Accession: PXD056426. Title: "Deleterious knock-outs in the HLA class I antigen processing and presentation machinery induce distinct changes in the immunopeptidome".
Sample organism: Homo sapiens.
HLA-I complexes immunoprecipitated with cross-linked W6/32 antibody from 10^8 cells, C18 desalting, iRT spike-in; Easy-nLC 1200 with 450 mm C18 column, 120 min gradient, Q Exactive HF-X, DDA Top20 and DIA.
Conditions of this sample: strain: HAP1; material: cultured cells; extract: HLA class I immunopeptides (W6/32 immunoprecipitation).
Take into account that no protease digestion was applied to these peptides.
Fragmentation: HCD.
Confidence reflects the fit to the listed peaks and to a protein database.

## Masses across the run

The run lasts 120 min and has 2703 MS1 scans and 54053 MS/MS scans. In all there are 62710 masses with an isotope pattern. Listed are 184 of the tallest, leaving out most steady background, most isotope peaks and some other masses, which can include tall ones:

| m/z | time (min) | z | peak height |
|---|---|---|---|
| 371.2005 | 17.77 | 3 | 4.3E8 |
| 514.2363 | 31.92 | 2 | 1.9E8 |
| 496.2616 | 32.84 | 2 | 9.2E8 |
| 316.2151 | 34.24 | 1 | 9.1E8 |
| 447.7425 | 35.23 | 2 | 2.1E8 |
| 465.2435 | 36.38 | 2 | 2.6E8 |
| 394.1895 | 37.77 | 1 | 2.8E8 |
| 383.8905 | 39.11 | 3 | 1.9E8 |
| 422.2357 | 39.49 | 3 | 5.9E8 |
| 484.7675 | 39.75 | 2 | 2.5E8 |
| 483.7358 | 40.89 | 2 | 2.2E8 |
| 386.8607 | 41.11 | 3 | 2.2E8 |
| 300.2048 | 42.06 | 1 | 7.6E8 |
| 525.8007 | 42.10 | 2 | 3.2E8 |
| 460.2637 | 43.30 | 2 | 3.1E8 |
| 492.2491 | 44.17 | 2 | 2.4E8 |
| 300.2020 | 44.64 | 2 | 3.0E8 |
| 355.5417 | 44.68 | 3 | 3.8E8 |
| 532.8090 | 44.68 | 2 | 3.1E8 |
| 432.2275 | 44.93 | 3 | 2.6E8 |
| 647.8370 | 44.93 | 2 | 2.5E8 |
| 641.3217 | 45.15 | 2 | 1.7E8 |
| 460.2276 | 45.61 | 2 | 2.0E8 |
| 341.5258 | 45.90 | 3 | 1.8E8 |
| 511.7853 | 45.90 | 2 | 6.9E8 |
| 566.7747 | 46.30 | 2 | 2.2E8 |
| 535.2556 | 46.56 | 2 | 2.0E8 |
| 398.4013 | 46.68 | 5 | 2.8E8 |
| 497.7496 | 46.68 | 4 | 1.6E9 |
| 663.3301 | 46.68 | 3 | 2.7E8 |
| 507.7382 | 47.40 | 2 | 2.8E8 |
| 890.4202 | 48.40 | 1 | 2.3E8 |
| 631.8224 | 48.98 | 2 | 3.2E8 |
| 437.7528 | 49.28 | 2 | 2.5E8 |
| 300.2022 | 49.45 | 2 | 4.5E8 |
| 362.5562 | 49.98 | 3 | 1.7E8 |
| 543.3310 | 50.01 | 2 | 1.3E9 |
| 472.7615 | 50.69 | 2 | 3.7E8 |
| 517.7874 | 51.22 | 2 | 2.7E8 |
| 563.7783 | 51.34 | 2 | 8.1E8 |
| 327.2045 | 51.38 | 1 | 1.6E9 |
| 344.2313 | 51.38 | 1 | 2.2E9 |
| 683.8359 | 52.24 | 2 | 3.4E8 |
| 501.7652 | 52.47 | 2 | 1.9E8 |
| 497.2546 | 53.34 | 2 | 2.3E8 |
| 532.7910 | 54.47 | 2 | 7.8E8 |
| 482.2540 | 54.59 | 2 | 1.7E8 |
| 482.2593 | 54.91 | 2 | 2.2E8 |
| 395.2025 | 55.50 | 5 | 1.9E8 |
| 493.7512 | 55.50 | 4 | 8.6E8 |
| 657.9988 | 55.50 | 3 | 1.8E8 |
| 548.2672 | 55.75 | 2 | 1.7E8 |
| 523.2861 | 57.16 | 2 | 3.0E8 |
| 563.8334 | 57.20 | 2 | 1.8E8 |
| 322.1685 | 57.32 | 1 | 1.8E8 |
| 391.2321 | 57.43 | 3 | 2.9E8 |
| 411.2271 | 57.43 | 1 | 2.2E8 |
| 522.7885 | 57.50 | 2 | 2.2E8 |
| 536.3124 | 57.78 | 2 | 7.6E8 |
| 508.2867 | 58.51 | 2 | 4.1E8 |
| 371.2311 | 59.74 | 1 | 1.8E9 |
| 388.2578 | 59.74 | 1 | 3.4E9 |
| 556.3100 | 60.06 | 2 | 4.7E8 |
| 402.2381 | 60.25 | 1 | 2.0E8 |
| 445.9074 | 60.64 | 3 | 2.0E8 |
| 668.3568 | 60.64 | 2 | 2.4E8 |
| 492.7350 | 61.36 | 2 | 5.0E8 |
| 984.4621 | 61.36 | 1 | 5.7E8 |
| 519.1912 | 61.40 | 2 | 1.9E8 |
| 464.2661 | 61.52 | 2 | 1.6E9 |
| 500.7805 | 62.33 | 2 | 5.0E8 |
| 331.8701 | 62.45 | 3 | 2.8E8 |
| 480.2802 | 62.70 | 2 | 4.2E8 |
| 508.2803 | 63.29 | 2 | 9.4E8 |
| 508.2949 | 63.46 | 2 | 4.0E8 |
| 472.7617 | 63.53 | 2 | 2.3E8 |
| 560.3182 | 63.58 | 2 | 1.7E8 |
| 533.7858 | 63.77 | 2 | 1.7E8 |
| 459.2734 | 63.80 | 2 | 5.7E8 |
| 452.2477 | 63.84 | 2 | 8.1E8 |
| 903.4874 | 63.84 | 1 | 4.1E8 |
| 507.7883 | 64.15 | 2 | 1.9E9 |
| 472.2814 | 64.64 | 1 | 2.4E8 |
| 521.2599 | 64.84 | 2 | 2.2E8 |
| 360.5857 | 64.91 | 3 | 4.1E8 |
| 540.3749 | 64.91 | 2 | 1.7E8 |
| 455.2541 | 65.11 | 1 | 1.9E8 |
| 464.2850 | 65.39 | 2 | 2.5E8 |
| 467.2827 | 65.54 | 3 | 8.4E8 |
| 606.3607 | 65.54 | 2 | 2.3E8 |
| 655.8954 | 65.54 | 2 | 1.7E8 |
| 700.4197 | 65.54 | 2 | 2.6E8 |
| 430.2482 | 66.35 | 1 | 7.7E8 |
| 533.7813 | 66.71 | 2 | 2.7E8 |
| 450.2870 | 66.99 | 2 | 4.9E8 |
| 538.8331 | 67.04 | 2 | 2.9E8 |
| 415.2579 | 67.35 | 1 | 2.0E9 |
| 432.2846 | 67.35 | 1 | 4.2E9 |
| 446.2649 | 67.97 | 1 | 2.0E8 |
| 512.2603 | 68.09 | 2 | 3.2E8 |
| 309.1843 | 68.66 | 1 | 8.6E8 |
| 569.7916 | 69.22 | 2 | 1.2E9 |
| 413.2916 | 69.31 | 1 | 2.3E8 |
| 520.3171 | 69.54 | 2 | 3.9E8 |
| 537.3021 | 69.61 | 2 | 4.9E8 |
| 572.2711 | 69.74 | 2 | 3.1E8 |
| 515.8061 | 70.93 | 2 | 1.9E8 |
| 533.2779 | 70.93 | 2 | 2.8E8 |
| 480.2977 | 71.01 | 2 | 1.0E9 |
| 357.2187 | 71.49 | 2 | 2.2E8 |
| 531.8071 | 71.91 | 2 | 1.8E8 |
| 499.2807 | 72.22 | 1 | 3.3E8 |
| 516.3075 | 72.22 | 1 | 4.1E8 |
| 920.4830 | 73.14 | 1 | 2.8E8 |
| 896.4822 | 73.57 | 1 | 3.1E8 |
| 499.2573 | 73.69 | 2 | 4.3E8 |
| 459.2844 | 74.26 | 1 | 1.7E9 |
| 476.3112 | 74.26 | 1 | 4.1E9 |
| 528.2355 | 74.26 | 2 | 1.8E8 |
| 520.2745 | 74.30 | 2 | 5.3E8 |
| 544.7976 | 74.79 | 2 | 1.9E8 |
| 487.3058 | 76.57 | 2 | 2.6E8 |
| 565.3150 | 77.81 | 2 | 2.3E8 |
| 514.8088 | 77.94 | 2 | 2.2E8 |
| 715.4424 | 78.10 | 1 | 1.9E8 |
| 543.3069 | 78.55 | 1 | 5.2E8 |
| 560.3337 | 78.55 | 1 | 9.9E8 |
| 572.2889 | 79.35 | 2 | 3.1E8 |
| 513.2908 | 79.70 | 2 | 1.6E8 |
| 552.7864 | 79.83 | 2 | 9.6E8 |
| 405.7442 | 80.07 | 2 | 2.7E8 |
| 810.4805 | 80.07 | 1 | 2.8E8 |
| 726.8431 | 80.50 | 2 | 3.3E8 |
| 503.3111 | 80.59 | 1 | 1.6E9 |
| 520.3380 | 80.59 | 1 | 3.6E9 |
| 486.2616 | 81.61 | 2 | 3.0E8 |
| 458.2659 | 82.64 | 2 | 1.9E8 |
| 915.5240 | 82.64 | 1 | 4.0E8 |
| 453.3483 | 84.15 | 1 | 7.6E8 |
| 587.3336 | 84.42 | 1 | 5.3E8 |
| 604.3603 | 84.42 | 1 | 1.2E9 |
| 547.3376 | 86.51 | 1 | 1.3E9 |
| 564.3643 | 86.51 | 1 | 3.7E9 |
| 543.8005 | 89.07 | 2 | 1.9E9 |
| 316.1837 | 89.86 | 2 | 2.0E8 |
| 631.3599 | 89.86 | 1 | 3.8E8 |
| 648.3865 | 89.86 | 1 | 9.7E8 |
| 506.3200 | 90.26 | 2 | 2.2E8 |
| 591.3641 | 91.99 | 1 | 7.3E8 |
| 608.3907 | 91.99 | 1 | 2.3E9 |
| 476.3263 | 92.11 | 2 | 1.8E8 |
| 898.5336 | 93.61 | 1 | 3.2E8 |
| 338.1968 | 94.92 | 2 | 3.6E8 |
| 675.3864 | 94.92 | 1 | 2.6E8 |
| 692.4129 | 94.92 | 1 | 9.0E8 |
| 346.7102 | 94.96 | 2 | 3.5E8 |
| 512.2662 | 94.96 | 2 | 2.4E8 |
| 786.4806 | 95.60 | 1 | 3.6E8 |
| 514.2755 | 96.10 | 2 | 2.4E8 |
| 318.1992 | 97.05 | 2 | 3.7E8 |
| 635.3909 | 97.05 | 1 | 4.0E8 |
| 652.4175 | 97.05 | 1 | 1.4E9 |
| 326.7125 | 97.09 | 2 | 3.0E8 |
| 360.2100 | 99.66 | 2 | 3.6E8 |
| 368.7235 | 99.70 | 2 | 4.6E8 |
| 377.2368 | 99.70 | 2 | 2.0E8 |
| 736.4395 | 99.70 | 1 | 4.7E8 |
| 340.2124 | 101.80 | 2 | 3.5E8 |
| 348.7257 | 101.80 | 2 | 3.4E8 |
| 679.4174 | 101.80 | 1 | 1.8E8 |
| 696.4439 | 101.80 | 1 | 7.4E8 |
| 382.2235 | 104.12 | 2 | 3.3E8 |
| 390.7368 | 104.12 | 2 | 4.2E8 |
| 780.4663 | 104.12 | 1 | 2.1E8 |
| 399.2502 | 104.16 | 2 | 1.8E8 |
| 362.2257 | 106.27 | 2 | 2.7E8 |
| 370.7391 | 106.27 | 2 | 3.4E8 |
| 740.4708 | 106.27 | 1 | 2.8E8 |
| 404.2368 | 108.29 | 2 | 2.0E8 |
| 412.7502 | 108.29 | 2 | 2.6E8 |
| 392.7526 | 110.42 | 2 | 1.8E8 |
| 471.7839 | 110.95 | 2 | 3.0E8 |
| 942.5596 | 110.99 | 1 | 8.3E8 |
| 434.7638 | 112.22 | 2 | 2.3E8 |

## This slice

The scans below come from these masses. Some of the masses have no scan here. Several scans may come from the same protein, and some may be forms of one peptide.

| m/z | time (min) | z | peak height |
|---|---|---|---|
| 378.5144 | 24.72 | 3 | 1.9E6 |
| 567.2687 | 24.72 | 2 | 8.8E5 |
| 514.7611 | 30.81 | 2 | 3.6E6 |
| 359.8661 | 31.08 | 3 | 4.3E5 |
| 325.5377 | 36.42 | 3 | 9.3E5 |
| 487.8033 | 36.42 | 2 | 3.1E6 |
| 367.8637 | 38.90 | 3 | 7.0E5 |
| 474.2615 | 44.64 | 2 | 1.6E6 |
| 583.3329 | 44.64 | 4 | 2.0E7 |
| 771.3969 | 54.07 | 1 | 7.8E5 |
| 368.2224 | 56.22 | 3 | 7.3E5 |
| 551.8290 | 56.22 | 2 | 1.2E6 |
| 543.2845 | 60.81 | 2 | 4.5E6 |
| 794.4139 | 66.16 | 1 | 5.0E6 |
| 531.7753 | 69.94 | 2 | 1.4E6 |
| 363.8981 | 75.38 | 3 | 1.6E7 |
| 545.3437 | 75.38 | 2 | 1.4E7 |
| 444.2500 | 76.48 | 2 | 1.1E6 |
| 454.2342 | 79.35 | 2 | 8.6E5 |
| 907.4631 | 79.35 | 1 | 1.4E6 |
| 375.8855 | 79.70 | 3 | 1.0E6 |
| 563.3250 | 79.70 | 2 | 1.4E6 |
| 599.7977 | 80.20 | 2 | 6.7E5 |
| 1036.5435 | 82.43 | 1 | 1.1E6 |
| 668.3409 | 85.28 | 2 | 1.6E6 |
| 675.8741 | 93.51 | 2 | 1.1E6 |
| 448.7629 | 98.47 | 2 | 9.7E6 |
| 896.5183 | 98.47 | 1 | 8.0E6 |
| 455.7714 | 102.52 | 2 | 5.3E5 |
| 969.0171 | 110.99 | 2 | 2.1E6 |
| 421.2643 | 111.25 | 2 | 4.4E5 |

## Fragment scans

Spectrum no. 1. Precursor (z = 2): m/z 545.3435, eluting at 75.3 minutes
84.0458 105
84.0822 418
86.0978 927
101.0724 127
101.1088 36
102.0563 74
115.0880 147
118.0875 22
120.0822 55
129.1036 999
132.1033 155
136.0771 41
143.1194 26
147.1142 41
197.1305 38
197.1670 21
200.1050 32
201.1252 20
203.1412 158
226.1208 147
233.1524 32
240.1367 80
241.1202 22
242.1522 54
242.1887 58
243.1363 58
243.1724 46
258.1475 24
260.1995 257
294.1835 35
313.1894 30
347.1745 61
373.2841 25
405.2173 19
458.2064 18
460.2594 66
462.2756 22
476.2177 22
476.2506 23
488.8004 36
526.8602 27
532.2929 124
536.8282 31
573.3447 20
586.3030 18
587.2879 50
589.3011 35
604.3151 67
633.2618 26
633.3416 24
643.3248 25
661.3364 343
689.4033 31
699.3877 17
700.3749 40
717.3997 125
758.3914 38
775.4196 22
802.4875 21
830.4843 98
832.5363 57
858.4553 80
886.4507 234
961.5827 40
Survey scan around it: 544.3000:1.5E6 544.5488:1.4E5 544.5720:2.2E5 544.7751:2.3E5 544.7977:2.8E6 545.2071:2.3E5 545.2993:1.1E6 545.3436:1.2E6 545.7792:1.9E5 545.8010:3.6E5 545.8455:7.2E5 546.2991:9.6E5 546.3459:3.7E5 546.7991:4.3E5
Match: KEFAQIIKI (0.99)
Peak labels: y1 at 132.1033, y2 at 260.1995, y3 at 373.2841, y7 at 832.5363, y8 at 961.5827, b2 at 258.1475, b3 at 405.2173, b4 at 476.2506, b5 at 604.3151, b6 at 717.3997, b7 at 830.4843, y2-H2O at 242.1887, y2-NH3 at 243.1724, b2-H2O at 240.1367, b2-NH3 at 241.1202, b5-H2O at 586.3030, b5-NH3 at 587.2879, b6-H2O at 699.3877, b6-NH3 at 700.3749, a1 at 101.1088, a6 at 689.4033, a7 at 802.4875, precursor-NH3++ at 536.8282, int(AQI) at 313.1894, int(FAQ) at 347.1745, int(FAQI) at 460.2594, int(EFAQ) at 476.2177, immonium E-H2O at 84.0458, immonium K-NH3 at 84.0822, immonium L/I at 86.0978, immonium Q at 101.0724, immonium E at 102.0563, immonium F at 120.0822
Apparently also in the isolation window: RLFDEPQLA (2+), giving y2 at 203.1412, b4 at 532.2929, b5 at 661.3364, b6 at 758.3914, b7 at 886.4507

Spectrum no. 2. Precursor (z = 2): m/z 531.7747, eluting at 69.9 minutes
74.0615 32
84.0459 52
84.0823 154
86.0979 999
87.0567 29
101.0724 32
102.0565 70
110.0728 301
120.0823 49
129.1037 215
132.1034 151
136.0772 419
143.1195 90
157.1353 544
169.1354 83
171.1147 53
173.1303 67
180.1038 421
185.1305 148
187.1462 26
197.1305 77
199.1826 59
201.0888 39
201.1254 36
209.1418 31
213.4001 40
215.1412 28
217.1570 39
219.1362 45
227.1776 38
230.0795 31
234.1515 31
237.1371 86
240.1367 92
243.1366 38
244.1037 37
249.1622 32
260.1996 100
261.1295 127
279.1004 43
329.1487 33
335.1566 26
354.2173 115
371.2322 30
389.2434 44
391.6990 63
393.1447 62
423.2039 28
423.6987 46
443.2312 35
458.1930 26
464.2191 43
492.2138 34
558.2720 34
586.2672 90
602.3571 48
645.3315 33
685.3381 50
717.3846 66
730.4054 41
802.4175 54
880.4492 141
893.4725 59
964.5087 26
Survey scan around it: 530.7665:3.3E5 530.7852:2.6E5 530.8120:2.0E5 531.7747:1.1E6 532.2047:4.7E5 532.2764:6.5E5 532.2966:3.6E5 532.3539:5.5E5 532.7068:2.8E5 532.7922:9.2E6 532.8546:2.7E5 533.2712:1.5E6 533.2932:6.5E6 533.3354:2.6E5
Match: LM[+15.9949]YDAVHVV (0.90)
Peak labels: y2 at 217.1570, y3 at 354.2173, y7 at 802.4175, b2 at 261.1295, b7++ at 423.6987, b2-CH4SO at 197.1305, b6-CH4SO at 645.3315, int(DAVH) at 423.2039, immonium L/I at 86.0979, immonium H at 110.0728, immonium Y at 136.0772

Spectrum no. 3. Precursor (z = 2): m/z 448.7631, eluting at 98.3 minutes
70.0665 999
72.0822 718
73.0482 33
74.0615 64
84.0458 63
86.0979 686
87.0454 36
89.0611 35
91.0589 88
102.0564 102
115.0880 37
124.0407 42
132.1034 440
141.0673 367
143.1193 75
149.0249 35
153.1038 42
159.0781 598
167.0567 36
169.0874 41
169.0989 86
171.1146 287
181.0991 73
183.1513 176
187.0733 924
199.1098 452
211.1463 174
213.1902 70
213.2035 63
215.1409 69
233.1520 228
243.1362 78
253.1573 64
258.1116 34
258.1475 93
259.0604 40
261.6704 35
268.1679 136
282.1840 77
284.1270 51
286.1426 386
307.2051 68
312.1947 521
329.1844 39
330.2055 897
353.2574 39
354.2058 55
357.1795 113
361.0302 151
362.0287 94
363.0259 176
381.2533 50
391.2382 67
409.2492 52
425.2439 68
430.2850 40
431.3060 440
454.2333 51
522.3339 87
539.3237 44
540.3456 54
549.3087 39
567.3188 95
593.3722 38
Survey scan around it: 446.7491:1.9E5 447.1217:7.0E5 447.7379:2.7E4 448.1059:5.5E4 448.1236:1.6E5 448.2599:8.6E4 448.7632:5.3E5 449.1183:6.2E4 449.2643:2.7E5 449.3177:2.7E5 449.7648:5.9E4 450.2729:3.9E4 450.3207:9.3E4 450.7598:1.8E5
Match: GEVAPLPTL (0.99)
Peak labels: y1 at 132.1034, y2 at 233.1520, y3 at 330.2055, y5 at 540.3456, b2 at 187.0733, b3 at 286.1426, b4 at 357.1795, b5 at 454.2333, b6 at 567.3188, y2-H2O at 215.1409, y3-H2O at 312.1947, y5-H2O at 522.3339, y6-H2O at 593.3722, b6-H2O at 549.3087, a2 at 159.0781, a3 at 258.1475, a4 at 329.1844, a6 at 539.3237, int(VA-CO) at 143.1193, int(AP) at 169.0989, int(VA) at 171.1146, int(PT-H2O) at 181.0991, int(PL-CO) at 183.1513, int(PT) at 199.1098, int(PL) at 211.1463, int(VAP) at 268.1679, int(APL) at 282.1840, int(VAPL) at 381.2533, int(PLPT) at 409.2492, immonium P at 70.0665, immonium V at 72.0822, immonium T at 74.0615, immonium E-H2O at 84.0458, immonium L/I at 86.0979, immonium E at 102.0564

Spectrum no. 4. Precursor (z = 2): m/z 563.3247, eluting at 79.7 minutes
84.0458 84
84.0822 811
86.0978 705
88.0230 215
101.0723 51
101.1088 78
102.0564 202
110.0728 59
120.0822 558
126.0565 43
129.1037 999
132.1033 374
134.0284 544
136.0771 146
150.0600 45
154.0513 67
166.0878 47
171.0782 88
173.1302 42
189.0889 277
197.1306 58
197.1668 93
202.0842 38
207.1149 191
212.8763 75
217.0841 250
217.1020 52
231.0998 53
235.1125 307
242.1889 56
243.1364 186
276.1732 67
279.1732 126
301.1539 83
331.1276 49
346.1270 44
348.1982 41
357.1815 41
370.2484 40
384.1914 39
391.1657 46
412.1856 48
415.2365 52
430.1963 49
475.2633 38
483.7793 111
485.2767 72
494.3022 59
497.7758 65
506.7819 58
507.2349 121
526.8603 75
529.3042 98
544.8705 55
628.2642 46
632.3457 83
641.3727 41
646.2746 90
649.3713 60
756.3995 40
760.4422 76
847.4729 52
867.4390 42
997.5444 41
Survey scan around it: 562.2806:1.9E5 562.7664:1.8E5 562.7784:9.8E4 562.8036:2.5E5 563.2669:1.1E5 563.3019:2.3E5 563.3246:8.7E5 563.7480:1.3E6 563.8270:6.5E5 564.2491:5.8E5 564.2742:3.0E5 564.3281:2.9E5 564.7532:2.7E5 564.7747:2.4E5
Match: KLQDFKSFL (0.99)
Peak labels: y1 at 132.1033, y2 at 279.1732, y4 at 494.3022, y5 at 641.3727, y6 at 756.3995, y8 at 997.5444, b2 at 242.1889, b3 at 370.2484, b4 at 485.2767, b5 at 632.3457, b6 at 760.4422, b7 at 847.4729, b8++ at 497.7758, y3-H2O at 348.1982, y7-NH3 at 867.4390, b7-H2O++ at 415.2365, a1 at 101.1088, int(LQD) at 357.1815, int(QDF) at 391.1657, immonium Q-NH3 at 84.0458, immonium K-NH3 at 84.0822, immonium L/I at 86.0978, immonium Q at 101.0723, immonium F at 120.0822

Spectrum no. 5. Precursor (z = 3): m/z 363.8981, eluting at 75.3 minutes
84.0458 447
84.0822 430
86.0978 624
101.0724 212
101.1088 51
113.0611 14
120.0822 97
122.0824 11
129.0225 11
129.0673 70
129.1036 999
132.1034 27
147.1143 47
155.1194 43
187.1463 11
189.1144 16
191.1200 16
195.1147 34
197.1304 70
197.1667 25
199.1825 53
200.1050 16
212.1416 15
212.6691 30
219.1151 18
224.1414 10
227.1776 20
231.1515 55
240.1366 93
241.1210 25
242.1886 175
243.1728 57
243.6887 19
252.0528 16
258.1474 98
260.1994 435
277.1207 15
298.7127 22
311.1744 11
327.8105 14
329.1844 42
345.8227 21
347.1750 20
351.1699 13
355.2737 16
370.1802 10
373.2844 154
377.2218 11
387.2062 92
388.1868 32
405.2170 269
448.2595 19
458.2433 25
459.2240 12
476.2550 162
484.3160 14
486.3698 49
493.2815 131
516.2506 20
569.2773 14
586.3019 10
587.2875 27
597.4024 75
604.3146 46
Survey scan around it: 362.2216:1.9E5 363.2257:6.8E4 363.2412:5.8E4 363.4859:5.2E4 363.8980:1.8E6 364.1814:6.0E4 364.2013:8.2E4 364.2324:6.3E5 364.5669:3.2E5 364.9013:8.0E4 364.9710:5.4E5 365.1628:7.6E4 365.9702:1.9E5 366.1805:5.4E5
Same neutral mass as scan 1, at another charge and at about the same time. Shared peaks include scan 1's b2, b3, b4, b5, y1, y2 and y3.
Match: KEFAQIIKI (0.99)
Peak labels: y1 at 132.1034, y2 at 260.1994, y3 at 373.2844, y3++ at 187.1463, y4 at 486.3698, y4++ at 243.6887, b2 at 258.1474, b3 at 405.2170, b4 at 476.2550, b5 at 604.3146, y2-H2O at 242.1886, y2-NH3 at 243.1728, y3-H2O at 355.2737, y5-NH3 at 597.4024, b2-H2O at 240.1366, b2-NH3 at 241.1210, b3-H2O at 387.2062, b3-NH3 at 388.1868, b4-H2O at 458.2433, b4-NH3 at 459.2240, b5-H2O at 586.3019, b5-NH3 at 587.2875, a1 at 101.1088, a3 at 377.2218, a4 at 448.2595, int(FA-CO) at 191.1200, int(II-CO) at 199.1825, int(AQ) at 200.1050, int(FA) at 219.1151, int(II) at 227.1776, int(EF) at 277.1207, int(FAQ) at 347.1750, immonium E-H2O at 84.0458, immonium K-NH3 at 84.0822, immonium L/I at 86.0978, immonium Q at 101.0724, immonium F at 120.0822

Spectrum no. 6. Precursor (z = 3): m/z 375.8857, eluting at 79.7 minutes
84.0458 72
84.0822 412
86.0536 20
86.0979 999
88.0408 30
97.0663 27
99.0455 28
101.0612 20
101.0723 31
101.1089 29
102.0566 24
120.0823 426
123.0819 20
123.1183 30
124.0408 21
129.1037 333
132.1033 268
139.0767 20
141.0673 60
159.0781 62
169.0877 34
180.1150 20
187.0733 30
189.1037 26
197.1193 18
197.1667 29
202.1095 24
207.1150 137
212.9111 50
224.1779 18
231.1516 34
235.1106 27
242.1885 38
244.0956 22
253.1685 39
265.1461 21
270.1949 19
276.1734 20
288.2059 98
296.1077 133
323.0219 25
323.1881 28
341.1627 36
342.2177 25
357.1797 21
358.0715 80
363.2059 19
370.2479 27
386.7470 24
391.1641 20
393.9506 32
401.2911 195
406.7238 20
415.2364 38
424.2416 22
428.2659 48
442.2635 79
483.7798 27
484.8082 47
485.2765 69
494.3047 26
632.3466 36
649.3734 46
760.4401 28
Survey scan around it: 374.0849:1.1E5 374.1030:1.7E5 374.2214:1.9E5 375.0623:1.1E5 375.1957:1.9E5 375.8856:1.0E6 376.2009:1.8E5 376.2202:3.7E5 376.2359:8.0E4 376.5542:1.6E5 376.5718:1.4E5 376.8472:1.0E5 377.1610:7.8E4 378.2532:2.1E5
Same neutral mass as scan 4, at another charge and at about the same time. Recurring here: scan 4's b2, b3, b4, b5, b6, y1 and y4.
Match: KLQDFKSFL (0.99)
Peak labels: y1 at 132.1033, y4 at 494.3047, b2 at 242.1885, b3 at 370.2479, b4 at 485.2765, b5 at 632.3466, b6 at 760.4401, b7++ at 424.2416, b2-H2O at 224.1779, b7-H2O++ at 415.2364, a1 at 101.1089, int(SF-CO) at 207.1150, int(SF) at 235.1106, int(QD) at 244.0956, int(FK) at 276.1734, int(LQD) at 357.1797, int(FKS) at 363.2059, int(QDF) at 391.1641, immonium Q-NH3 at 84.0458, immonium K-NH3 at 84.0822, immonium L/I at 86.0979, immonium D at 88.0408, immonium Q at 101.0723, immonium F at 120.0823

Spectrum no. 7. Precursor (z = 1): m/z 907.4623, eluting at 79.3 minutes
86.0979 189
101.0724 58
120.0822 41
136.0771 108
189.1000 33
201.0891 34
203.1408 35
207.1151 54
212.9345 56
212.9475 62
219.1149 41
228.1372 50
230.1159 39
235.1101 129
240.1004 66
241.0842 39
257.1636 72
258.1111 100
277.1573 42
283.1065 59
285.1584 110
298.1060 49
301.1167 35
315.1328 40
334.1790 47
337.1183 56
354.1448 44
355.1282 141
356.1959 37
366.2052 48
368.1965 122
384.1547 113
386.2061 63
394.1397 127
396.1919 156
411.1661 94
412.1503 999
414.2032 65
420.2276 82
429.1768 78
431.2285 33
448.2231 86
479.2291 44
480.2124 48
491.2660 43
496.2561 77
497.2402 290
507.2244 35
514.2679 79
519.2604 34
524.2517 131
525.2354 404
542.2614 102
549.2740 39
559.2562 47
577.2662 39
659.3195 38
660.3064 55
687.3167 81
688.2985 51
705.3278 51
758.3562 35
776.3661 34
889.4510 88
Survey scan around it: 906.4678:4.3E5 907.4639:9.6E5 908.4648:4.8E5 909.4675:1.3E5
Match: QEGGGLYAL (0.99)
Peak labels: y2 at 203.1408, y3 at 366.2052, b2 at 258.1111, b3 at 315.1328, b5 at 429.1768, b6 at 542.2614, b7 at 705.3278, b8 at 776.3661, b4-H2O at 354.1448, b4-NH3 at 355.1282, b5-H2O at 411.1661, b5-NH3 at 412.1503, b6-H2O at 524.2517, b6-NH3 at 525.2354, b7-H2O at 687.3167, b7-NH3 at 688.2985, b8-H2O at 758.3562, a1 at 101.0724, a2 at 230.1159, a6 at 514.2679, precursor-H2O at 889.4510, int(YA-CO) at 207.1151, int(GGL) at 228.1372, int(YA) at 235.1101, int(LY) at 277.1573, int(GGGL) at 285.1584, int(EGGG) at 301.1167, int(GLY) at 334.1790, immonium L/I at 86.0979, immonium Y at 136.0771

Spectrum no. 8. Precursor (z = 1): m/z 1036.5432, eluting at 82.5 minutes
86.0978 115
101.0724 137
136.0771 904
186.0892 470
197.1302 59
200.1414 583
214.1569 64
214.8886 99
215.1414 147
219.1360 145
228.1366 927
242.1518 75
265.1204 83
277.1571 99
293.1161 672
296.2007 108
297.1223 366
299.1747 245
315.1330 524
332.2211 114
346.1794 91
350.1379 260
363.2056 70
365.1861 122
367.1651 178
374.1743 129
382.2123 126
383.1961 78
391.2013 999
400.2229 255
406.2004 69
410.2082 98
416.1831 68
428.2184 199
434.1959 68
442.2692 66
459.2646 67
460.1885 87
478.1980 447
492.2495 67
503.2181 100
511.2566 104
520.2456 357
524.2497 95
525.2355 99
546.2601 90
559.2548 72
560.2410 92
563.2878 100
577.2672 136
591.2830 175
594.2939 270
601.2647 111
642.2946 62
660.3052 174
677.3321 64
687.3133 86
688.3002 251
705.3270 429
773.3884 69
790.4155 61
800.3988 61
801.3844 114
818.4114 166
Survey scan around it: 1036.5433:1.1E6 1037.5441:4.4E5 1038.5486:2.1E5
Match: NLYEGQITV (0.99)
Peak labels: y2 at 219.1360, y3 at 332.2211, b2 at 228.1366, b3 at 391.2013, b4 at 520.2456, b5 at 577.2672, b6 at 705.3270, b7 at 818.4114, y4-H2O at 442.2692, b4-NH3 at 503.2181, b5-H2O at 559.2548, b5-NH3 at 560.2410, b6-H2O at 687.3133, b6-NH3 at 688.3002, b7-H2O at 800.3988, b7-NH3 at 801.3844, a2 at 200.1414, a3 at 363.2056, a4 at 492.2495, a6 at 677.3321, a7 at 790.4155, int(GQ) at 186.0892, int(IT-H2O) at 197.1302, int(QI-CO) at 214.1569, int(IT) at 215.1414, int(QI) at 242.1518, int(YE-CO) at 265.1204, int(LY) at 277.1571, int(YE) at 293.1161, int(EGQ-H2O) at 297.1223, int(GQI) at 299.1747, int(EGQ) at 315.1330, int(YEG) at 350.1379, int(GQIT) at 400.2229, int(LYE) at 406.2004, int(EGQI) at 428.2184, int(YEGQ) at 478.1980, immonium L/I at 86.0978, immonium Q at 101.0724, immonium Y at 136.0771

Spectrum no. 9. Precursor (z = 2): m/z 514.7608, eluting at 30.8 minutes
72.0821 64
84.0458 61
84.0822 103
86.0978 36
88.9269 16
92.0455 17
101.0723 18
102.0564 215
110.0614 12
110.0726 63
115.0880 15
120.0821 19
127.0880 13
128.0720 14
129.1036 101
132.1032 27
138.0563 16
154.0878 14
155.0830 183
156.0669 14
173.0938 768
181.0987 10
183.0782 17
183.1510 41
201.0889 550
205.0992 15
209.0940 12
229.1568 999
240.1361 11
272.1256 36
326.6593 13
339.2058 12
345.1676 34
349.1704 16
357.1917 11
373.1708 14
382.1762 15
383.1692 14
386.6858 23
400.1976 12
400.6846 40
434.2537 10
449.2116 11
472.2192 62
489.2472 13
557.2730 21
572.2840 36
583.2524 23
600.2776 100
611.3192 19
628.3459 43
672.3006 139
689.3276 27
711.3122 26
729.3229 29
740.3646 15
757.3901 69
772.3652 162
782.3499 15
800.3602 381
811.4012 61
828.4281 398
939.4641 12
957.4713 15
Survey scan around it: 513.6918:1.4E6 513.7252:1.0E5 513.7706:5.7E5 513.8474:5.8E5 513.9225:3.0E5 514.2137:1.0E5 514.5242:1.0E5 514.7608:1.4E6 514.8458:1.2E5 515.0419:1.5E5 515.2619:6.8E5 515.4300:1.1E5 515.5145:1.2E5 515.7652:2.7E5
Match: AEAERDQPL (0.99)
Peak labels: y1 at 132.1032, y2 at 229.1568, y5 at 628.3459, y6 at 757.3901, y7 at 828.4281, y8 at 957.4713, b2 at 201.0889, b3 at 272.1256, b5 at 557.2730, b6 at 672.3006, b7 at 800.3602, b7++ at 400.6846, b8++ at 449.2116, y3-H2O at 339.2058, y5-NH3 at 611.3192, y6-NH3 at 740.3646, y7-NH3 at 811.4012, y8-H2O at 939.4641, b2-H2O at 183.0782, b7-H2O at 782.3499, a2 at 173.0938, a7 at 772.3652, int(AER) at 357.1917, int(RDQ) at 400.1976, int(AERD) at 472.2192, immonium E-H2O at 84.0458, immonium L/I at 86.0978, immonium Q at 101.0723, immonium E at 102.0564

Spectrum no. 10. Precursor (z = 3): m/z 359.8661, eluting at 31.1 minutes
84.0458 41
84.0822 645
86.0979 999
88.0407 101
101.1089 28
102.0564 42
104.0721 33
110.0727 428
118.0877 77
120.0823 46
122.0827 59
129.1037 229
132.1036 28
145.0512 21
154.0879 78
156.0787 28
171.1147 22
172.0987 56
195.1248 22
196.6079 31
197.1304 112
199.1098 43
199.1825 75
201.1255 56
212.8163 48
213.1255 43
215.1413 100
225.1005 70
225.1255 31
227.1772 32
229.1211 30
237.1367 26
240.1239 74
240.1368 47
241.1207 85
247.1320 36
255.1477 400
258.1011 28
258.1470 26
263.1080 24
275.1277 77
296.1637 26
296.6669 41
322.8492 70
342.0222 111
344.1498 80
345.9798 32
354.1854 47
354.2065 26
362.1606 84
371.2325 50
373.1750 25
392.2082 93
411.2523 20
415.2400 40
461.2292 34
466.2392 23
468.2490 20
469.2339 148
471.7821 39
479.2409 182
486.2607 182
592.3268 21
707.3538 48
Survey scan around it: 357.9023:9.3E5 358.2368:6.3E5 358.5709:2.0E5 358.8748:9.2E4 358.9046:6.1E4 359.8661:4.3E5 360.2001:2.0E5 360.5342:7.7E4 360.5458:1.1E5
Match: KEIDISHHV (0.99)
Peak labels: y1 at 118.0877, y2 at 255.1477, y3 at 392.2082, y3++ at 196.6079, y4 at 479.2409, y4++ at 240.1239, y5 at 592.3268, y5++ at 296.6669, y6 at 707.3538, b2 at 258.1470, b3 at 371.2325, b4 at 486.2607, y2-H2O at 237.1367, y4-H2O at 461.2292, y8-H2O++ at 466.2392, b2-H2O at 240.1368, b2-NH3 at 241.1207, b3-NH3 at 354.2065, b4-H2O at 468.2490, b4-NH3 at 469.2339, a1 at 101.1089, int(IS) at 201.1255, int(SH) at 225.1005, int(ID) at 229.1211, int(HH-CO) at 247.1320, int(HH) at 275.1277, int(SHH-H2O) at 344.1498, int(SHH) at 362.1606, immonium E-H2O at 84.0458, immonium K-NH3 at 84.0822, immonium L/I at 86.0979, immonium D at 88.0407, immonium E at 102.0564, immonium H at 110.0727

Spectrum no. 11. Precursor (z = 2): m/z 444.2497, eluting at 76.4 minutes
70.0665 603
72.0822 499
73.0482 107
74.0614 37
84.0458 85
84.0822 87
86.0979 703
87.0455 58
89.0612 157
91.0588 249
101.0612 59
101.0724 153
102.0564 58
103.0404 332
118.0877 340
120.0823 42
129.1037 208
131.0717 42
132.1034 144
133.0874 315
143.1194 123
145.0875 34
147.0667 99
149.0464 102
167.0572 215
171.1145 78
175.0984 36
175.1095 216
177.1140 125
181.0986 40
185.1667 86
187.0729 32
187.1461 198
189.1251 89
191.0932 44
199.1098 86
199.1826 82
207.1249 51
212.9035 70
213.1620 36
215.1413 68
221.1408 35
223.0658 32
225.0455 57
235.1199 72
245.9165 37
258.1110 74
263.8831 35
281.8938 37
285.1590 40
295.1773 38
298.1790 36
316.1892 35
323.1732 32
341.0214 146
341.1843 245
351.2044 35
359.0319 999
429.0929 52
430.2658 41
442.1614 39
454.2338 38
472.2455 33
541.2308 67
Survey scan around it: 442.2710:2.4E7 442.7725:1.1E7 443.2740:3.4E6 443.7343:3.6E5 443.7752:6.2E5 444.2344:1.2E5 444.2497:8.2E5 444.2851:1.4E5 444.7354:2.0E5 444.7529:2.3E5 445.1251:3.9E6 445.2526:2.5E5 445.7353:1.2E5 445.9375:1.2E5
Match: TLGEALQGV (0.95)
Peak labels: y1 at 118.0877, y2 at 175.1095, b2 at 215.1413, b5 at 472.2455, y3-H2O at 285.1590, b5-H2O at 454.2338, a1 at 74.0614, a2 at 187.1461, int(GEA) at 258.1110, immonium V at 72.0822, immonium E-H2O at 84.0458, immonium L/I at 86.0979, immonium Q at 101.0724, immonium E at 102.0564

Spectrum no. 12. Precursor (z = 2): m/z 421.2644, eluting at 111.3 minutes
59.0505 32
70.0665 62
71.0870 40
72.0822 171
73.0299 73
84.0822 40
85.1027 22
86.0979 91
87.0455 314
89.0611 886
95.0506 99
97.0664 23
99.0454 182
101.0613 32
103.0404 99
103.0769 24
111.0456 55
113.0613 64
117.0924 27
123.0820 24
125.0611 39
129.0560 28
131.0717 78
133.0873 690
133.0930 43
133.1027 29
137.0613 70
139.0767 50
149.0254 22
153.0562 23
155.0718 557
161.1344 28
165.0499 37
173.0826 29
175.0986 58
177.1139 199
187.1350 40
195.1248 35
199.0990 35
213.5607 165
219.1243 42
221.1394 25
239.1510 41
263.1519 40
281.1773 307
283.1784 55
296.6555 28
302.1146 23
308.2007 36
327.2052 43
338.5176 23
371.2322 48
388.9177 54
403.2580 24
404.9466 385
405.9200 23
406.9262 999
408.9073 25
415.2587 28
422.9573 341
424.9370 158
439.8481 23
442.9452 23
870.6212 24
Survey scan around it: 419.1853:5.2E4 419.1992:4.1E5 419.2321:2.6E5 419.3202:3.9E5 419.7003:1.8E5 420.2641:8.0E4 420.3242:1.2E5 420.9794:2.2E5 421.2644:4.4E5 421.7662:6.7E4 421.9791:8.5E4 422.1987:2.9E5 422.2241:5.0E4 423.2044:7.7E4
Match: none found

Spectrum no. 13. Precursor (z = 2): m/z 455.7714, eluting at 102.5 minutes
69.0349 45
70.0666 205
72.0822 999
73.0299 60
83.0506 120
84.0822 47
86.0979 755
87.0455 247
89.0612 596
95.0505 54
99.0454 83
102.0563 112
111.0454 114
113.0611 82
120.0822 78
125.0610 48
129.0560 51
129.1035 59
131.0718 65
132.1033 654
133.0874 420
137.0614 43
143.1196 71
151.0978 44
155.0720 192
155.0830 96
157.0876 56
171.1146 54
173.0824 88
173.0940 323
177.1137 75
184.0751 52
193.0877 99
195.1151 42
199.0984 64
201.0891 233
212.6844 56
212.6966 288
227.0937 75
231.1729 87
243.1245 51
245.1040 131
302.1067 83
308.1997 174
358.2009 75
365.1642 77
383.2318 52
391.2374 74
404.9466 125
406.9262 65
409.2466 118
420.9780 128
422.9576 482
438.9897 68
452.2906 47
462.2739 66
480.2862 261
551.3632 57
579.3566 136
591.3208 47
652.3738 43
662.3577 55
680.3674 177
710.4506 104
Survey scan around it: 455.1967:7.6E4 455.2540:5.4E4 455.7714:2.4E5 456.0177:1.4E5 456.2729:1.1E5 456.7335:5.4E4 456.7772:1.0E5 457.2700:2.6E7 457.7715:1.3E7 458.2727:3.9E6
Match: AEPPLTAVL (0.60)
Peak labels: y1 at 132.1033, y2 at 231.1729, y7 at 710.4506, b2 at 201.0891, b7 at 680.3674, b6-H2O at 591.3208, b7-H2O at 662.3577, a2 at 173.0940, a7 at 652.3738, int(PPL) at 308.1997, int(PLTA) at 383.2318, int(PPLT) at 409.2466, int(PPLTA) at 480.2862, int(PPLTAV) at 579.3566, immonium P at 70.0666, immonium V at 72.0822, immonium L/I at 86.0979, immonium E at 102.0563

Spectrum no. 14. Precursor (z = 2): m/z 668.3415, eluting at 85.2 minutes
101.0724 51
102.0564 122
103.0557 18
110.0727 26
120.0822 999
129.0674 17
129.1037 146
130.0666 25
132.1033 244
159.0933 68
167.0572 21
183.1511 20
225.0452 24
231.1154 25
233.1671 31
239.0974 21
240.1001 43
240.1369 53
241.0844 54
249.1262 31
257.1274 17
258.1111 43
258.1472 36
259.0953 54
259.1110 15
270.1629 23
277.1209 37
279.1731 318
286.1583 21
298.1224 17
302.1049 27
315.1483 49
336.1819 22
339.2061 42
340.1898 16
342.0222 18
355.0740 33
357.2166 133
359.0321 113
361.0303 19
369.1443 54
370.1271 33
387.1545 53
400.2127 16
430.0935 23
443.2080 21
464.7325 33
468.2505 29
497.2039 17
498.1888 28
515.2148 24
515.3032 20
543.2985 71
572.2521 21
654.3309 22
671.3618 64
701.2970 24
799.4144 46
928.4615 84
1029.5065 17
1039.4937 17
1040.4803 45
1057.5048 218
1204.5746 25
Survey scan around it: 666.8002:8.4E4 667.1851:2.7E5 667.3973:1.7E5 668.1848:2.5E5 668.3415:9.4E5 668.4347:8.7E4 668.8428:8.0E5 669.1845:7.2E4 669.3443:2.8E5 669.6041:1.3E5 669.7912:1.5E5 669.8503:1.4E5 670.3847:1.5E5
Match: KEVWQQEEFL (0.99)
Peak labels: y1 at 132.1033, y2 at 279.1731, b2 at 258.1472, b3 at 357.2166, b4 at 543.2985, b5 at 671.3618, b5++ at 336.1819, b6 at 799.4144, b6++ at 400.2127, b7 at 928.4615, b7++ at 464.7325, b8 at 1057.5048, b9 at 1204.5746, b2-H2O at 240.1369, b3-H2O at 339.2061, b3-NH3 at 340.1898, b5-NH3 at 654.3309, b8-H2O at 1039.4937, b8-NH3 at 1040.4803, a4 at 515.3032, a8 at 1029.5065, int(QE-H2O) at 240.1001, int(EE-H2O) at 241.0844, int(EF-CO) at 249.1262, int(QQ) at 257.1274, int(QE) at 258.1111, int(EE) at 259.0953, int(EF-H2O) at 259.1110, int(EF) at 277.1209, int(VW) at 286.1583, int(WQ) at 315.1483, int(QEE-H2O) at 369.1443, int(QEE) at 387.1545, int(WQQ) at 443.2080, int(QQEE) at 515.2148, int(WQQE) at 572.2521, immonium Q at 101.0724, immonium E at 102.0564, immonium F at 120.0822, immonium W at 159.0933

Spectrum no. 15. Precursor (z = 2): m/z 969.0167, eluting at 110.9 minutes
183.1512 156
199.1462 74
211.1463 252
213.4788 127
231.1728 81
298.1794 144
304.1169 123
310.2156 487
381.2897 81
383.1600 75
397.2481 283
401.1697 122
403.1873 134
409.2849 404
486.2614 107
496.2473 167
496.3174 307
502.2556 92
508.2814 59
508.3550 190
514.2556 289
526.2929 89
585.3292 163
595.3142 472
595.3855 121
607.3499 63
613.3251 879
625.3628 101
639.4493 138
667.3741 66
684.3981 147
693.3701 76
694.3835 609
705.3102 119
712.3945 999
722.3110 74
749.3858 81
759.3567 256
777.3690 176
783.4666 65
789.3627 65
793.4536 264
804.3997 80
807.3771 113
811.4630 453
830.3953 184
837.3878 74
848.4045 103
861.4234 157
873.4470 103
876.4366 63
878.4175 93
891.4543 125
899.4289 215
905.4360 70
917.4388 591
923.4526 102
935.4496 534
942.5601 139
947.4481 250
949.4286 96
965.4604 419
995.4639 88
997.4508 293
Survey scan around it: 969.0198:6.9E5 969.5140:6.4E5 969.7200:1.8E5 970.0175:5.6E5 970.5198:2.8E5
Match: not identified

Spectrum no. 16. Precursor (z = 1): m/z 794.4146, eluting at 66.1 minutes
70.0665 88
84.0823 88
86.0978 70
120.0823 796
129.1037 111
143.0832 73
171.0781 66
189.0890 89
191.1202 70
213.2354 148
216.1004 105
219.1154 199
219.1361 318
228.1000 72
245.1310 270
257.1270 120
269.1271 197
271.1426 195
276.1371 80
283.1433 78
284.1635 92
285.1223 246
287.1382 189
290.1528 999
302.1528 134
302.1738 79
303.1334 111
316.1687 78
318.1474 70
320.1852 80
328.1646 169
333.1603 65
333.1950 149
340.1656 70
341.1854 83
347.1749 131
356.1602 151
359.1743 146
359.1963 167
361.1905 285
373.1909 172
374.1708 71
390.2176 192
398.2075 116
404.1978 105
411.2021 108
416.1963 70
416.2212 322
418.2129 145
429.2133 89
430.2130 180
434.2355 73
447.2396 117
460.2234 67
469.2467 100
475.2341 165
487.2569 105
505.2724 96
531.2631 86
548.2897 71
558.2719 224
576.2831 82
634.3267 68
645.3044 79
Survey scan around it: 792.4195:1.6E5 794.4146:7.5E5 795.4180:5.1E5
Match: AAFAGGTSL (0.99)
Peak labels: y2 at 219.1361, y3 at 320.1852, b2 at 143.0832, b3 at 290.1528, b4 at 361.1905, b5 at 418.2129, b6 at 475.2341, b7 at 576.2831, y3-H2O at 302.1738, y4-H2O at 359.1963, y5-H2O at 416.2212, y6-H2O at 487.2569, y7-H2O at 634.3267, b7-H2O at 558.2719, b8-H2O at 645.3044, a4 at 333.1950, a5 at 390.2176, a6 at 447.2396, a7 at 548.2897, int(TS-H2O) at 171.0781, int(TS) at 189.0890, int(AF-CO) at 191.1202, int(GGT) at 216.1004, int(AF) at 219.1154, int(FAG) at 276.1371, int(AGGT) at 287.1382, int(GGTS) at 303.1334, int(FAGG) at 333.1603, int(AFAG) at 347.1749, immonium L/I at 86.0978, immonium F at 120.0823

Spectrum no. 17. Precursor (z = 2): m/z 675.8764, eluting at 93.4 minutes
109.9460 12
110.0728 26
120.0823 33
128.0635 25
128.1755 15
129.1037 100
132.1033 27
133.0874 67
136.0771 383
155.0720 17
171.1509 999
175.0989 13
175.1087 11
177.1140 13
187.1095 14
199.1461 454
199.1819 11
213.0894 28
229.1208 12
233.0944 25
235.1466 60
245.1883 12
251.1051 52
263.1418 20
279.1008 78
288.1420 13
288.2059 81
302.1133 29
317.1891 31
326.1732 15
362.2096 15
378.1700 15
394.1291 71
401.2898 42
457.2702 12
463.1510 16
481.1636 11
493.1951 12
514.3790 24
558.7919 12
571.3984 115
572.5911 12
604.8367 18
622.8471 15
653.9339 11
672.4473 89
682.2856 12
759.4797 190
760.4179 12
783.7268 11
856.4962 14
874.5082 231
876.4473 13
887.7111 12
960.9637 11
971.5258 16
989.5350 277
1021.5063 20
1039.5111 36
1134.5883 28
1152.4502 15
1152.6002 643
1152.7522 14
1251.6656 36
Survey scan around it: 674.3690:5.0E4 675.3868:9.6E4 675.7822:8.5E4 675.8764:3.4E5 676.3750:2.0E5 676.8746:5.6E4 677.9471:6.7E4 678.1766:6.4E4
Match: VVYDDSTGLIRL (0.99)
Peak labels: y1 at 132.1033, y2 at 288.2059, y3 at 401.2898, y4 at 514.3790, y5 at 571.3984, y6 at 672.4473, y7 at 759.4797, y8 at 874.5082, y9 at 989.5350, y10 at 1152.6002, y11 at 1251.6656, b2 at 199.1461, b3 at 362.2096, y8-H2O at 856.4962, y9-H2O at 971.5258, y10-H2O at 1134.5883, a2 at 171.1509, int(VY-CO) at 235.1466, int(YD-CO) at 251.1051, int(VY) at 263.1418, int(YD) at 279.1008, int(VYD) at 378.1700, int(YDD) at 394.1291, int(YDDS) at 481.1636, int(VYDD) at 493.1951, immonium Y at 136.0771

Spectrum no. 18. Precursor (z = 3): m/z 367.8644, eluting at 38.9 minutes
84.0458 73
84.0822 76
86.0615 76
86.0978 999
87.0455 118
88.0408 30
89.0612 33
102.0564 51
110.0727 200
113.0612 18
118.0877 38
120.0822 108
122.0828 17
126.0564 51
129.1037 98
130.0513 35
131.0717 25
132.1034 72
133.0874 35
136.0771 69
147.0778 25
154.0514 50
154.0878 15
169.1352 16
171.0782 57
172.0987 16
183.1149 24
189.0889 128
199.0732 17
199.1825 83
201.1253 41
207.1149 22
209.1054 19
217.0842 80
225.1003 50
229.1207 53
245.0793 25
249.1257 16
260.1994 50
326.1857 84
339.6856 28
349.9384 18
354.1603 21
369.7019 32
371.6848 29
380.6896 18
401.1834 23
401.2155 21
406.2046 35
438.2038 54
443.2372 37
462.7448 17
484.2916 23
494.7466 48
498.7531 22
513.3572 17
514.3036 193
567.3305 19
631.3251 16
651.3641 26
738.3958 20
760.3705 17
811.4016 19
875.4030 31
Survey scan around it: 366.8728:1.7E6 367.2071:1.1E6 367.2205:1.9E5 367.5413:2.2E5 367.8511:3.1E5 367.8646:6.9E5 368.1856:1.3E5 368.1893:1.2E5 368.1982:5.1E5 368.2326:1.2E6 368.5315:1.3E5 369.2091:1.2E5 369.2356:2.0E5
Match: ILDEM[+15.9949]SHKL (0.99)
Peak labels: y1 at 132.1034, y2 at 260.1994, y4 at 484.2916, y5 at 631.3251, y6 at 760.3705, y6++ at 380.6896, y7 at 875.4030, y7++ at 438.2038, y8++ at 494.7466, y5-CH4SO at 567.3305, y6-H2O++ at 371.6848, y7-CH4SO at 811.4016, y7-CH4SO++ at 406.2046, y8-CH4SO++ at 462.7448, a2 at 199.1825, int(LD-CO) at 201.1253, int(DE-CO) at 217.0842, int(SH) at 225.1003, int(LD) at 229.1207, int(DE) at 245.0793, immonium E-H2O at 84.0458, immonium K-NH3 at 84.0822, immonium L/I at 86.0978, immonium D at 88.0408, immonium E at 102.0564, immonium H at 110.0727

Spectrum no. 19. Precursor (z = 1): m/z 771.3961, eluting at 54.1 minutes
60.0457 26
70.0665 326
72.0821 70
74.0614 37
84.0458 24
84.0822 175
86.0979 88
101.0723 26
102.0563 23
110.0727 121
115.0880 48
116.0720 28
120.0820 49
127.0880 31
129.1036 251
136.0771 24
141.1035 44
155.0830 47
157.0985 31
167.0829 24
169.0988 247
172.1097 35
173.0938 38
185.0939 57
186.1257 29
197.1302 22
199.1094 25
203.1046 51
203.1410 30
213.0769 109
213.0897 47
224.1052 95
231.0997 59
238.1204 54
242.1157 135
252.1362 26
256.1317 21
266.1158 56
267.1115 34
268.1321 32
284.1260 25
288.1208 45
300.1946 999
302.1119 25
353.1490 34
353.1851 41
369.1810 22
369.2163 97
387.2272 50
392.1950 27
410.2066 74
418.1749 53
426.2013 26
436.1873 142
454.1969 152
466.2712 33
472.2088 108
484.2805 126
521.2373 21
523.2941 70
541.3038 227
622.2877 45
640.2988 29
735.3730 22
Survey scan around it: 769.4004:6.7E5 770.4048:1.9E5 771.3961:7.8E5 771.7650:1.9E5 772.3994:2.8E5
Match: TEGPSPAL (0.99)
Peak labels: y2 at 203.1410, y3 at 300.1946, y4 at 387.2272, y5 at 484.2805, y6 at 541.3038, b2 at 231.0997, b3 at 288.1208, b5 at 472.2088, b7 at 640.2988, y4-H2O at 369.2163, y5-H2O at 466.2712, y6-H2O at 523.2941, b5-H2O at 454.1969, b7-H2O at 622.2877, a1 at 74.0614, a2 at 203.1046, int(GP-CO) at 127.0880, int(PA-CO) at 141.1035, int(GP) at 155.0830, int(PS-CO) at 157.0985, int(PS-H2O) at 167.0829, int(PA) at 169.0988, int(PS) at 185.0939, int(GPS-H2O) at 224.1052, int(SPA-H2O) at 238.1204, int(GPS) at 242.1157, int(SPA) at 256.1317, int(EGP-H2O) at 266.1158, int(EGP) at 284.1260, int(PSPA) at 353.1851, immonium S at 60.0457, immonium P at 70.0665, immonium E-H2O at 84.0458, immonium L/I at 86.0979, immonium E at 102.0563

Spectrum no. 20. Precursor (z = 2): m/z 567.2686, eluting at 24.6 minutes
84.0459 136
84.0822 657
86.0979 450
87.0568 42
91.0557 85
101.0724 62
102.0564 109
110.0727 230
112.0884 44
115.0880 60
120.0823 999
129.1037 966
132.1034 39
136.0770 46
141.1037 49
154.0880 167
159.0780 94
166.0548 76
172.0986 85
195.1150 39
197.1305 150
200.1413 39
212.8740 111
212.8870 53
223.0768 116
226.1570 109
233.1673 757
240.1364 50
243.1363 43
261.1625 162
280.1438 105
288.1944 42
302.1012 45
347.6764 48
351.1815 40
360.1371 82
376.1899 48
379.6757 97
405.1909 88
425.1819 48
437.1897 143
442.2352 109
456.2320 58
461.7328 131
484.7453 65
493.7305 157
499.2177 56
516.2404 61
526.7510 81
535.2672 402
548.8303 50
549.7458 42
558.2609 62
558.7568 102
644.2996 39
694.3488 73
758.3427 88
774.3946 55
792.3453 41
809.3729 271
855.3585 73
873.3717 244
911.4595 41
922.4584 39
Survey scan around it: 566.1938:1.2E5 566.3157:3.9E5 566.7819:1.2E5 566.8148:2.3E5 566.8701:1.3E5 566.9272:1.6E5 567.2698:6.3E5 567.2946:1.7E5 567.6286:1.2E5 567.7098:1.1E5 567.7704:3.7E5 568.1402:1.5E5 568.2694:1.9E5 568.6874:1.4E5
Match: FLDNQRHGM[+15.9949] (0.99)
Peak labels: y1 at 166.0548, y2 at 223.0768, y3 at 360.1371, y4 at 516.2404, y5 at 644.2996, y6 at 758.3427, y6++ at 379.6757, y7 at 873.3717, y7++ at 437.1897, y8++ at 493.7305, b2 at 261.1625, b3 at 376.1899, b6 at 774.3946, b7 at 911.4595, b7++ at 456.2320, b8++ at 484.7453, y1-CH4SO at 102.0564, y2-CH4SO at 159.0780, y4-NH3 at 499.2177, y6-CH4SO at 694.3488, y6-CH4SO++ at 347.6764, y7-CH4SO at 809.3729, y7-H2O at 855.3585, y7-CH4SO++ at 405.1909, y8-CH4SO at 922.4584, y8-CH4SO++ at 461.7328, a2 at 233.1673, precursor-CH4SO++ at 535.2672, precursor-H2O++ at 558.2609, precursor-NH3++ at 558.7568, immonium Q-NH3 at 84.0459, immonium L/I at 86.0979, immonium N at 87.0568, immonium Q at 101.0724, immonium H at 110.0727, immonium R-NH3 at 112.0884, immonium F at 120.0823

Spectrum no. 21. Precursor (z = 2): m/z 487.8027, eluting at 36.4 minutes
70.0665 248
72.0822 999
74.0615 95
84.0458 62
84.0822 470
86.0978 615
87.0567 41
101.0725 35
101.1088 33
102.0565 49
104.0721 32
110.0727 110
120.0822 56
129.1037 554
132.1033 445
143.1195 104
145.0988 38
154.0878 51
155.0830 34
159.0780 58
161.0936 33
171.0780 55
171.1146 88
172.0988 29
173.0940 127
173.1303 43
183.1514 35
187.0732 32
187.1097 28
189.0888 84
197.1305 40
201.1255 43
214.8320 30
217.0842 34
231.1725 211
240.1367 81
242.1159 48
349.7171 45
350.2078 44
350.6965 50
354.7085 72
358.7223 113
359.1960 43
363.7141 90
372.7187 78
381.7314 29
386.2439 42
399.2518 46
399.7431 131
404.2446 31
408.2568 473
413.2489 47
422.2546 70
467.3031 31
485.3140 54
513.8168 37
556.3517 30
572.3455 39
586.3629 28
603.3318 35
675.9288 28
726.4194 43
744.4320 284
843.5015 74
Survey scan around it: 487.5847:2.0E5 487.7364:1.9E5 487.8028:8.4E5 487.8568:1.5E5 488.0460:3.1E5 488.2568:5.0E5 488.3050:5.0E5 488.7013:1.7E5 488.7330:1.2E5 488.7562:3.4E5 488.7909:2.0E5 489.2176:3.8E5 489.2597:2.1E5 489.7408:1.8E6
Match: KEKVSTAVL (0.99)
Peak labels: y1 at 132.1033, y2 at 231.1725, b3 at 386.2439, b4 at 485.3140, b5 at 572.3455, b7 at 744.4320, b7++ at 372.7187, b8 at 843.5015, b8++ at 422.2546, b2-H2O at 240.1367, b4-H2O at 467.3031, b7-H2O at 726.4194, b7-H2O++ at 363.7141, b8-H2O++ at 413.2489, a1 at 101.1088, int(AV-CO) at 143.1195, int(TA-CO) at 145.0988, int(TA-H2O) at 155.0830, int(ST-CO) at 161.0936, int(ST-H2O) at 171.0780, int(AV) at 171.1146, int(TA) at 173.0940, int(VS) at 187.1097, int(ST) at 189.0888, int(VSTA) at 359.1960, immonium V at 72.0822, immonium T at 74.0615, immonium E-H2O at 84.0458, immonium K-NH3 at 84.0822, immonium L/I at 86.0978, immonium E at 102.0565

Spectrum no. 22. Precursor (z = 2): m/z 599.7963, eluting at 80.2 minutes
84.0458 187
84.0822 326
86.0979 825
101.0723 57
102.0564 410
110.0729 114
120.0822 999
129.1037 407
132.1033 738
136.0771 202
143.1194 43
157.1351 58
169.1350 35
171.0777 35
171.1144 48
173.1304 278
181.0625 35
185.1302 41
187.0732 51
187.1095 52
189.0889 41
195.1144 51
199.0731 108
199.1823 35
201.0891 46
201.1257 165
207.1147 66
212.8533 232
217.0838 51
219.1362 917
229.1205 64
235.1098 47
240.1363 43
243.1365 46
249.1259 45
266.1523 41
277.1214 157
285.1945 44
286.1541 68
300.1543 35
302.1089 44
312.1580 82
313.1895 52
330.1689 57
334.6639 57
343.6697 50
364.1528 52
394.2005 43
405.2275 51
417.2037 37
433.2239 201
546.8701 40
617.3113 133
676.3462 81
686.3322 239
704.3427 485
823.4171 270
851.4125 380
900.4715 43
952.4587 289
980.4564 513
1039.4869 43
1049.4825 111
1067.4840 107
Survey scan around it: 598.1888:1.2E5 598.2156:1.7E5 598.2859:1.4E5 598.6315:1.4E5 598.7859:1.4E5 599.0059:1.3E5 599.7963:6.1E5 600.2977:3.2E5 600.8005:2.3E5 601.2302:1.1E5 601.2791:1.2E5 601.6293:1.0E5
Match: REFPSSFESL (0.99)
Peak labels: y1 at 132.1033, y2 at 219.1362, b2 at 286.1541, b3 at 433.2239, b5 at 617.3113, b6 at 704.3427, b7 at 851.4125, b8 at 980.4564, b9 at 1067.4840, y2-H2O at 201.1257, y3-H2O at 330.1689, b5-H2O++ at 300.1543, b6-H2O at 686.3322, b6-H2O++ at 343.6697, b7-H2O++ at 417.2037, b9-H2O at 1049.4825, a3 at 405.2275, a6 at 676.3462, a7 at 823.4171, a8 at 952.4587, a9 at 1039.4869, int(ES-CO) at 189.0889, int(ES-H2O) at 199.0731, int(SF-CO) at 207.1147, int(ES) at 217.0838, int(SF) at 235.1098, int(EF-CO) at 249.1259, int(EF) at 277.1214, int(SFE) at 364.1528, immonium E-H2O at 84.0458, immonium L/I at 86.0979, immonium E at 102.0564, immonium F at 120.0822

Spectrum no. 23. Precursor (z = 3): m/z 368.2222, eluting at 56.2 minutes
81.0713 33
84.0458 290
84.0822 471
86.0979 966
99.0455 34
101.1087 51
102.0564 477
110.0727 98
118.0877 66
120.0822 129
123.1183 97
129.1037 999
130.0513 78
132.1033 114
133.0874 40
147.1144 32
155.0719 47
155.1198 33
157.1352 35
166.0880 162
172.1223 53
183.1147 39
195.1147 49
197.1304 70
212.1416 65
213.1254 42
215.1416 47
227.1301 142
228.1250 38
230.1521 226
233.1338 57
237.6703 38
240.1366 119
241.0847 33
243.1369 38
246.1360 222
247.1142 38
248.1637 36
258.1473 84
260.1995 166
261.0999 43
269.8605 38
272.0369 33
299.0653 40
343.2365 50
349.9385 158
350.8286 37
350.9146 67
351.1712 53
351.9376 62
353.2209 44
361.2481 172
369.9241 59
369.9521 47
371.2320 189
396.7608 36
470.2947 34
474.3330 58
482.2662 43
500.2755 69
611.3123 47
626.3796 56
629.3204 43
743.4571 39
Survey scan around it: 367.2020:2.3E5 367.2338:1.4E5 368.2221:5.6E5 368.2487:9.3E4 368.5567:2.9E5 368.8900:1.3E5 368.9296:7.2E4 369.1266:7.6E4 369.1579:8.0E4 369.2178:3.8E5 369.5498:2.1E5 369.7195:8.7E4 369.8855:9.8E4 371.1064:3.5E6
Match: KEIEELTKI (0.99)
Peak labels: y1 at 132.1033, y2 at 260.1995, y3 at 361.2481, y4 at 474.3330, y4++ at 237.6703, b2 at 258.1473, b3 at 371.2320, b4 at 500.2755, b5 at 629.3204, y3-H2O++ at 172.1223, b2-H2O at 240.1366, b3-H2O at 353.2209, b4-H2O at 482.2662, b5-H2O at 611.3123, a1 at 101.1087, a2 at 230.1521, a3 at 343.2365, immonium E-H2O at 84.0458, immonium K-NH3 at 84.0822, immonium L/I at 86.0979, immonium E at 102.0564

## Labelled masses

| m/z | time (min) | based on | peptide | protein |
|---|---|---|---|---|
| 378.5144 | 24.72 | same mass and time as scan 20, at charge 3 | FLDNQRHGM[+15.9949] | PKN2 |
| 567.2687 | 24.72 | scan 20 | FLDNQRHGM[+15.9949] | PKN2 |
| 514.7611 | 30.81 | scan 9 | AEAERDQPL | XAB2 |
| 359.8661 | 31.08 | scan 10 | KEIDISHHV | RPS6KA2 |
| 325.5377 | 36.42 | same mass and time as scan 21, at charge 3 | KEKVSTAVL | PSMD1 |
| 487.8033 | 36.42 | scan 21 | KEKVSTAVL | PSMD1 |
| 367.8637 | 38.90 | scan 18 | ILDEM[+15.9949]SHKL | GNPAT |
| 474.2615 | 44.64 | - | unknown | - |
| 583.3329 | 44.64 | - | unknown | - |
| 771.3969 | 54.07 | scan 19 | TEGPSPAL | TACC2 |
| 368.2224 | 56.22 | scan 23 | KEIEELTKI | TACC2 |
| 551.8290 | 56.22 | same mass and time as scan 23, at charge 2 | KEIEELTKI | TACC2 |
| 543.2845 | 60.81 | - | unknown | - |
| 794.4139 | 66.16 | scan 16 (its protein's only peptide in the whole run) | AAFAGGTSL | MRPL1 (rests on one peptide) |
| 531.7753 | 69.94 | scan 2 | LM[+15.9949]YDAVHVV | GRIK2 |
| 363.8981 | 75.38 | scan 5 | KEFAQIIKI | FH |
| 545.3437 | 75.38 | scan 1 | KEFAQIIKI | FH |
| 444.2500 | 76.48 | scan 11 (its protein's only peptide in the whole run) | TLGEALQGV | TM9SF3 (rests on one peptide) |
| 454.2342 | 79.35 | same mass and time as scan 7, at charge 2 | QEGGGLYAL | PSMD1 |
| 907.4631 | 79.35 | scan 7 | QEGGGLYAL | PSMD1 |
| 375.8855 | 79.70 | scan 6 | KLQDFKSFL | SHMT2 |
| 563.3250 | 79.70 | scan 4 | KLQDFKSFL | SHMT2 |
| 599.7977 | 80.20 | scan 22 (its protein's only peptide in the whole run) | REFPSSFESL | MOB2 (rests on one peptide) |
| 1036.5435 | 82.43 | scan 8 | NLYEGQITV | ABCA3 |
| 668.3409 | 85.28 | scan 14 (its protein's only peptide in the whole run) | KEVWQQEEFL | KLHL23 (rests on one peptide) |
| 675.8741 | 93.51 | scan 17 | VVYDDSTGLIRL | GRIK2 (or a close relative) |
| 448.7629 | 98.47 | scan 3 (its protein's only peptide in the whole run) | GEVAPLPTL | TET1 (rests on one peptide) |
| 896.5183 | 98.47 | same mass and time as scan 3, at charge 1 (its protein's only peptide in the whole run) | GEVAPLPTL | TET1 (rests on one peptide) |
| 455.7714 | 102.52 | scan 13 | AEPPLTAVL (uncertain) | TRIM33, if the peptide is right |
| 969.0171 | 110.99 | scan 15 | unknown | - |
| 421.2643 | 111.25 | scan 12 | unknown | - |

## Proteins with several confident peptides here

- Scans 2 and 17: 2 peptides of Glutamate receptor ionotropic, kainate 2 (GRIK2, Q13002). These scans cover residues 174-185 and 322-330 of its 908 residues. 1 of the peptides could also come from a close relative.
- Scans 7 and 21: 2 peptides of 26S proteasome non-ATPase regulatory subunit 1 (PSMD1, Q99460). These scans cover residues 438-446 and 825-833 of its 953 residues.
- Scans 19 and 23: 2 peptides of Transforming acidic coiled-coil-containing protein 2 (TACC2, O95359). These scans cover residues 2180-2187 and 2929-2937 of its 2948 residues.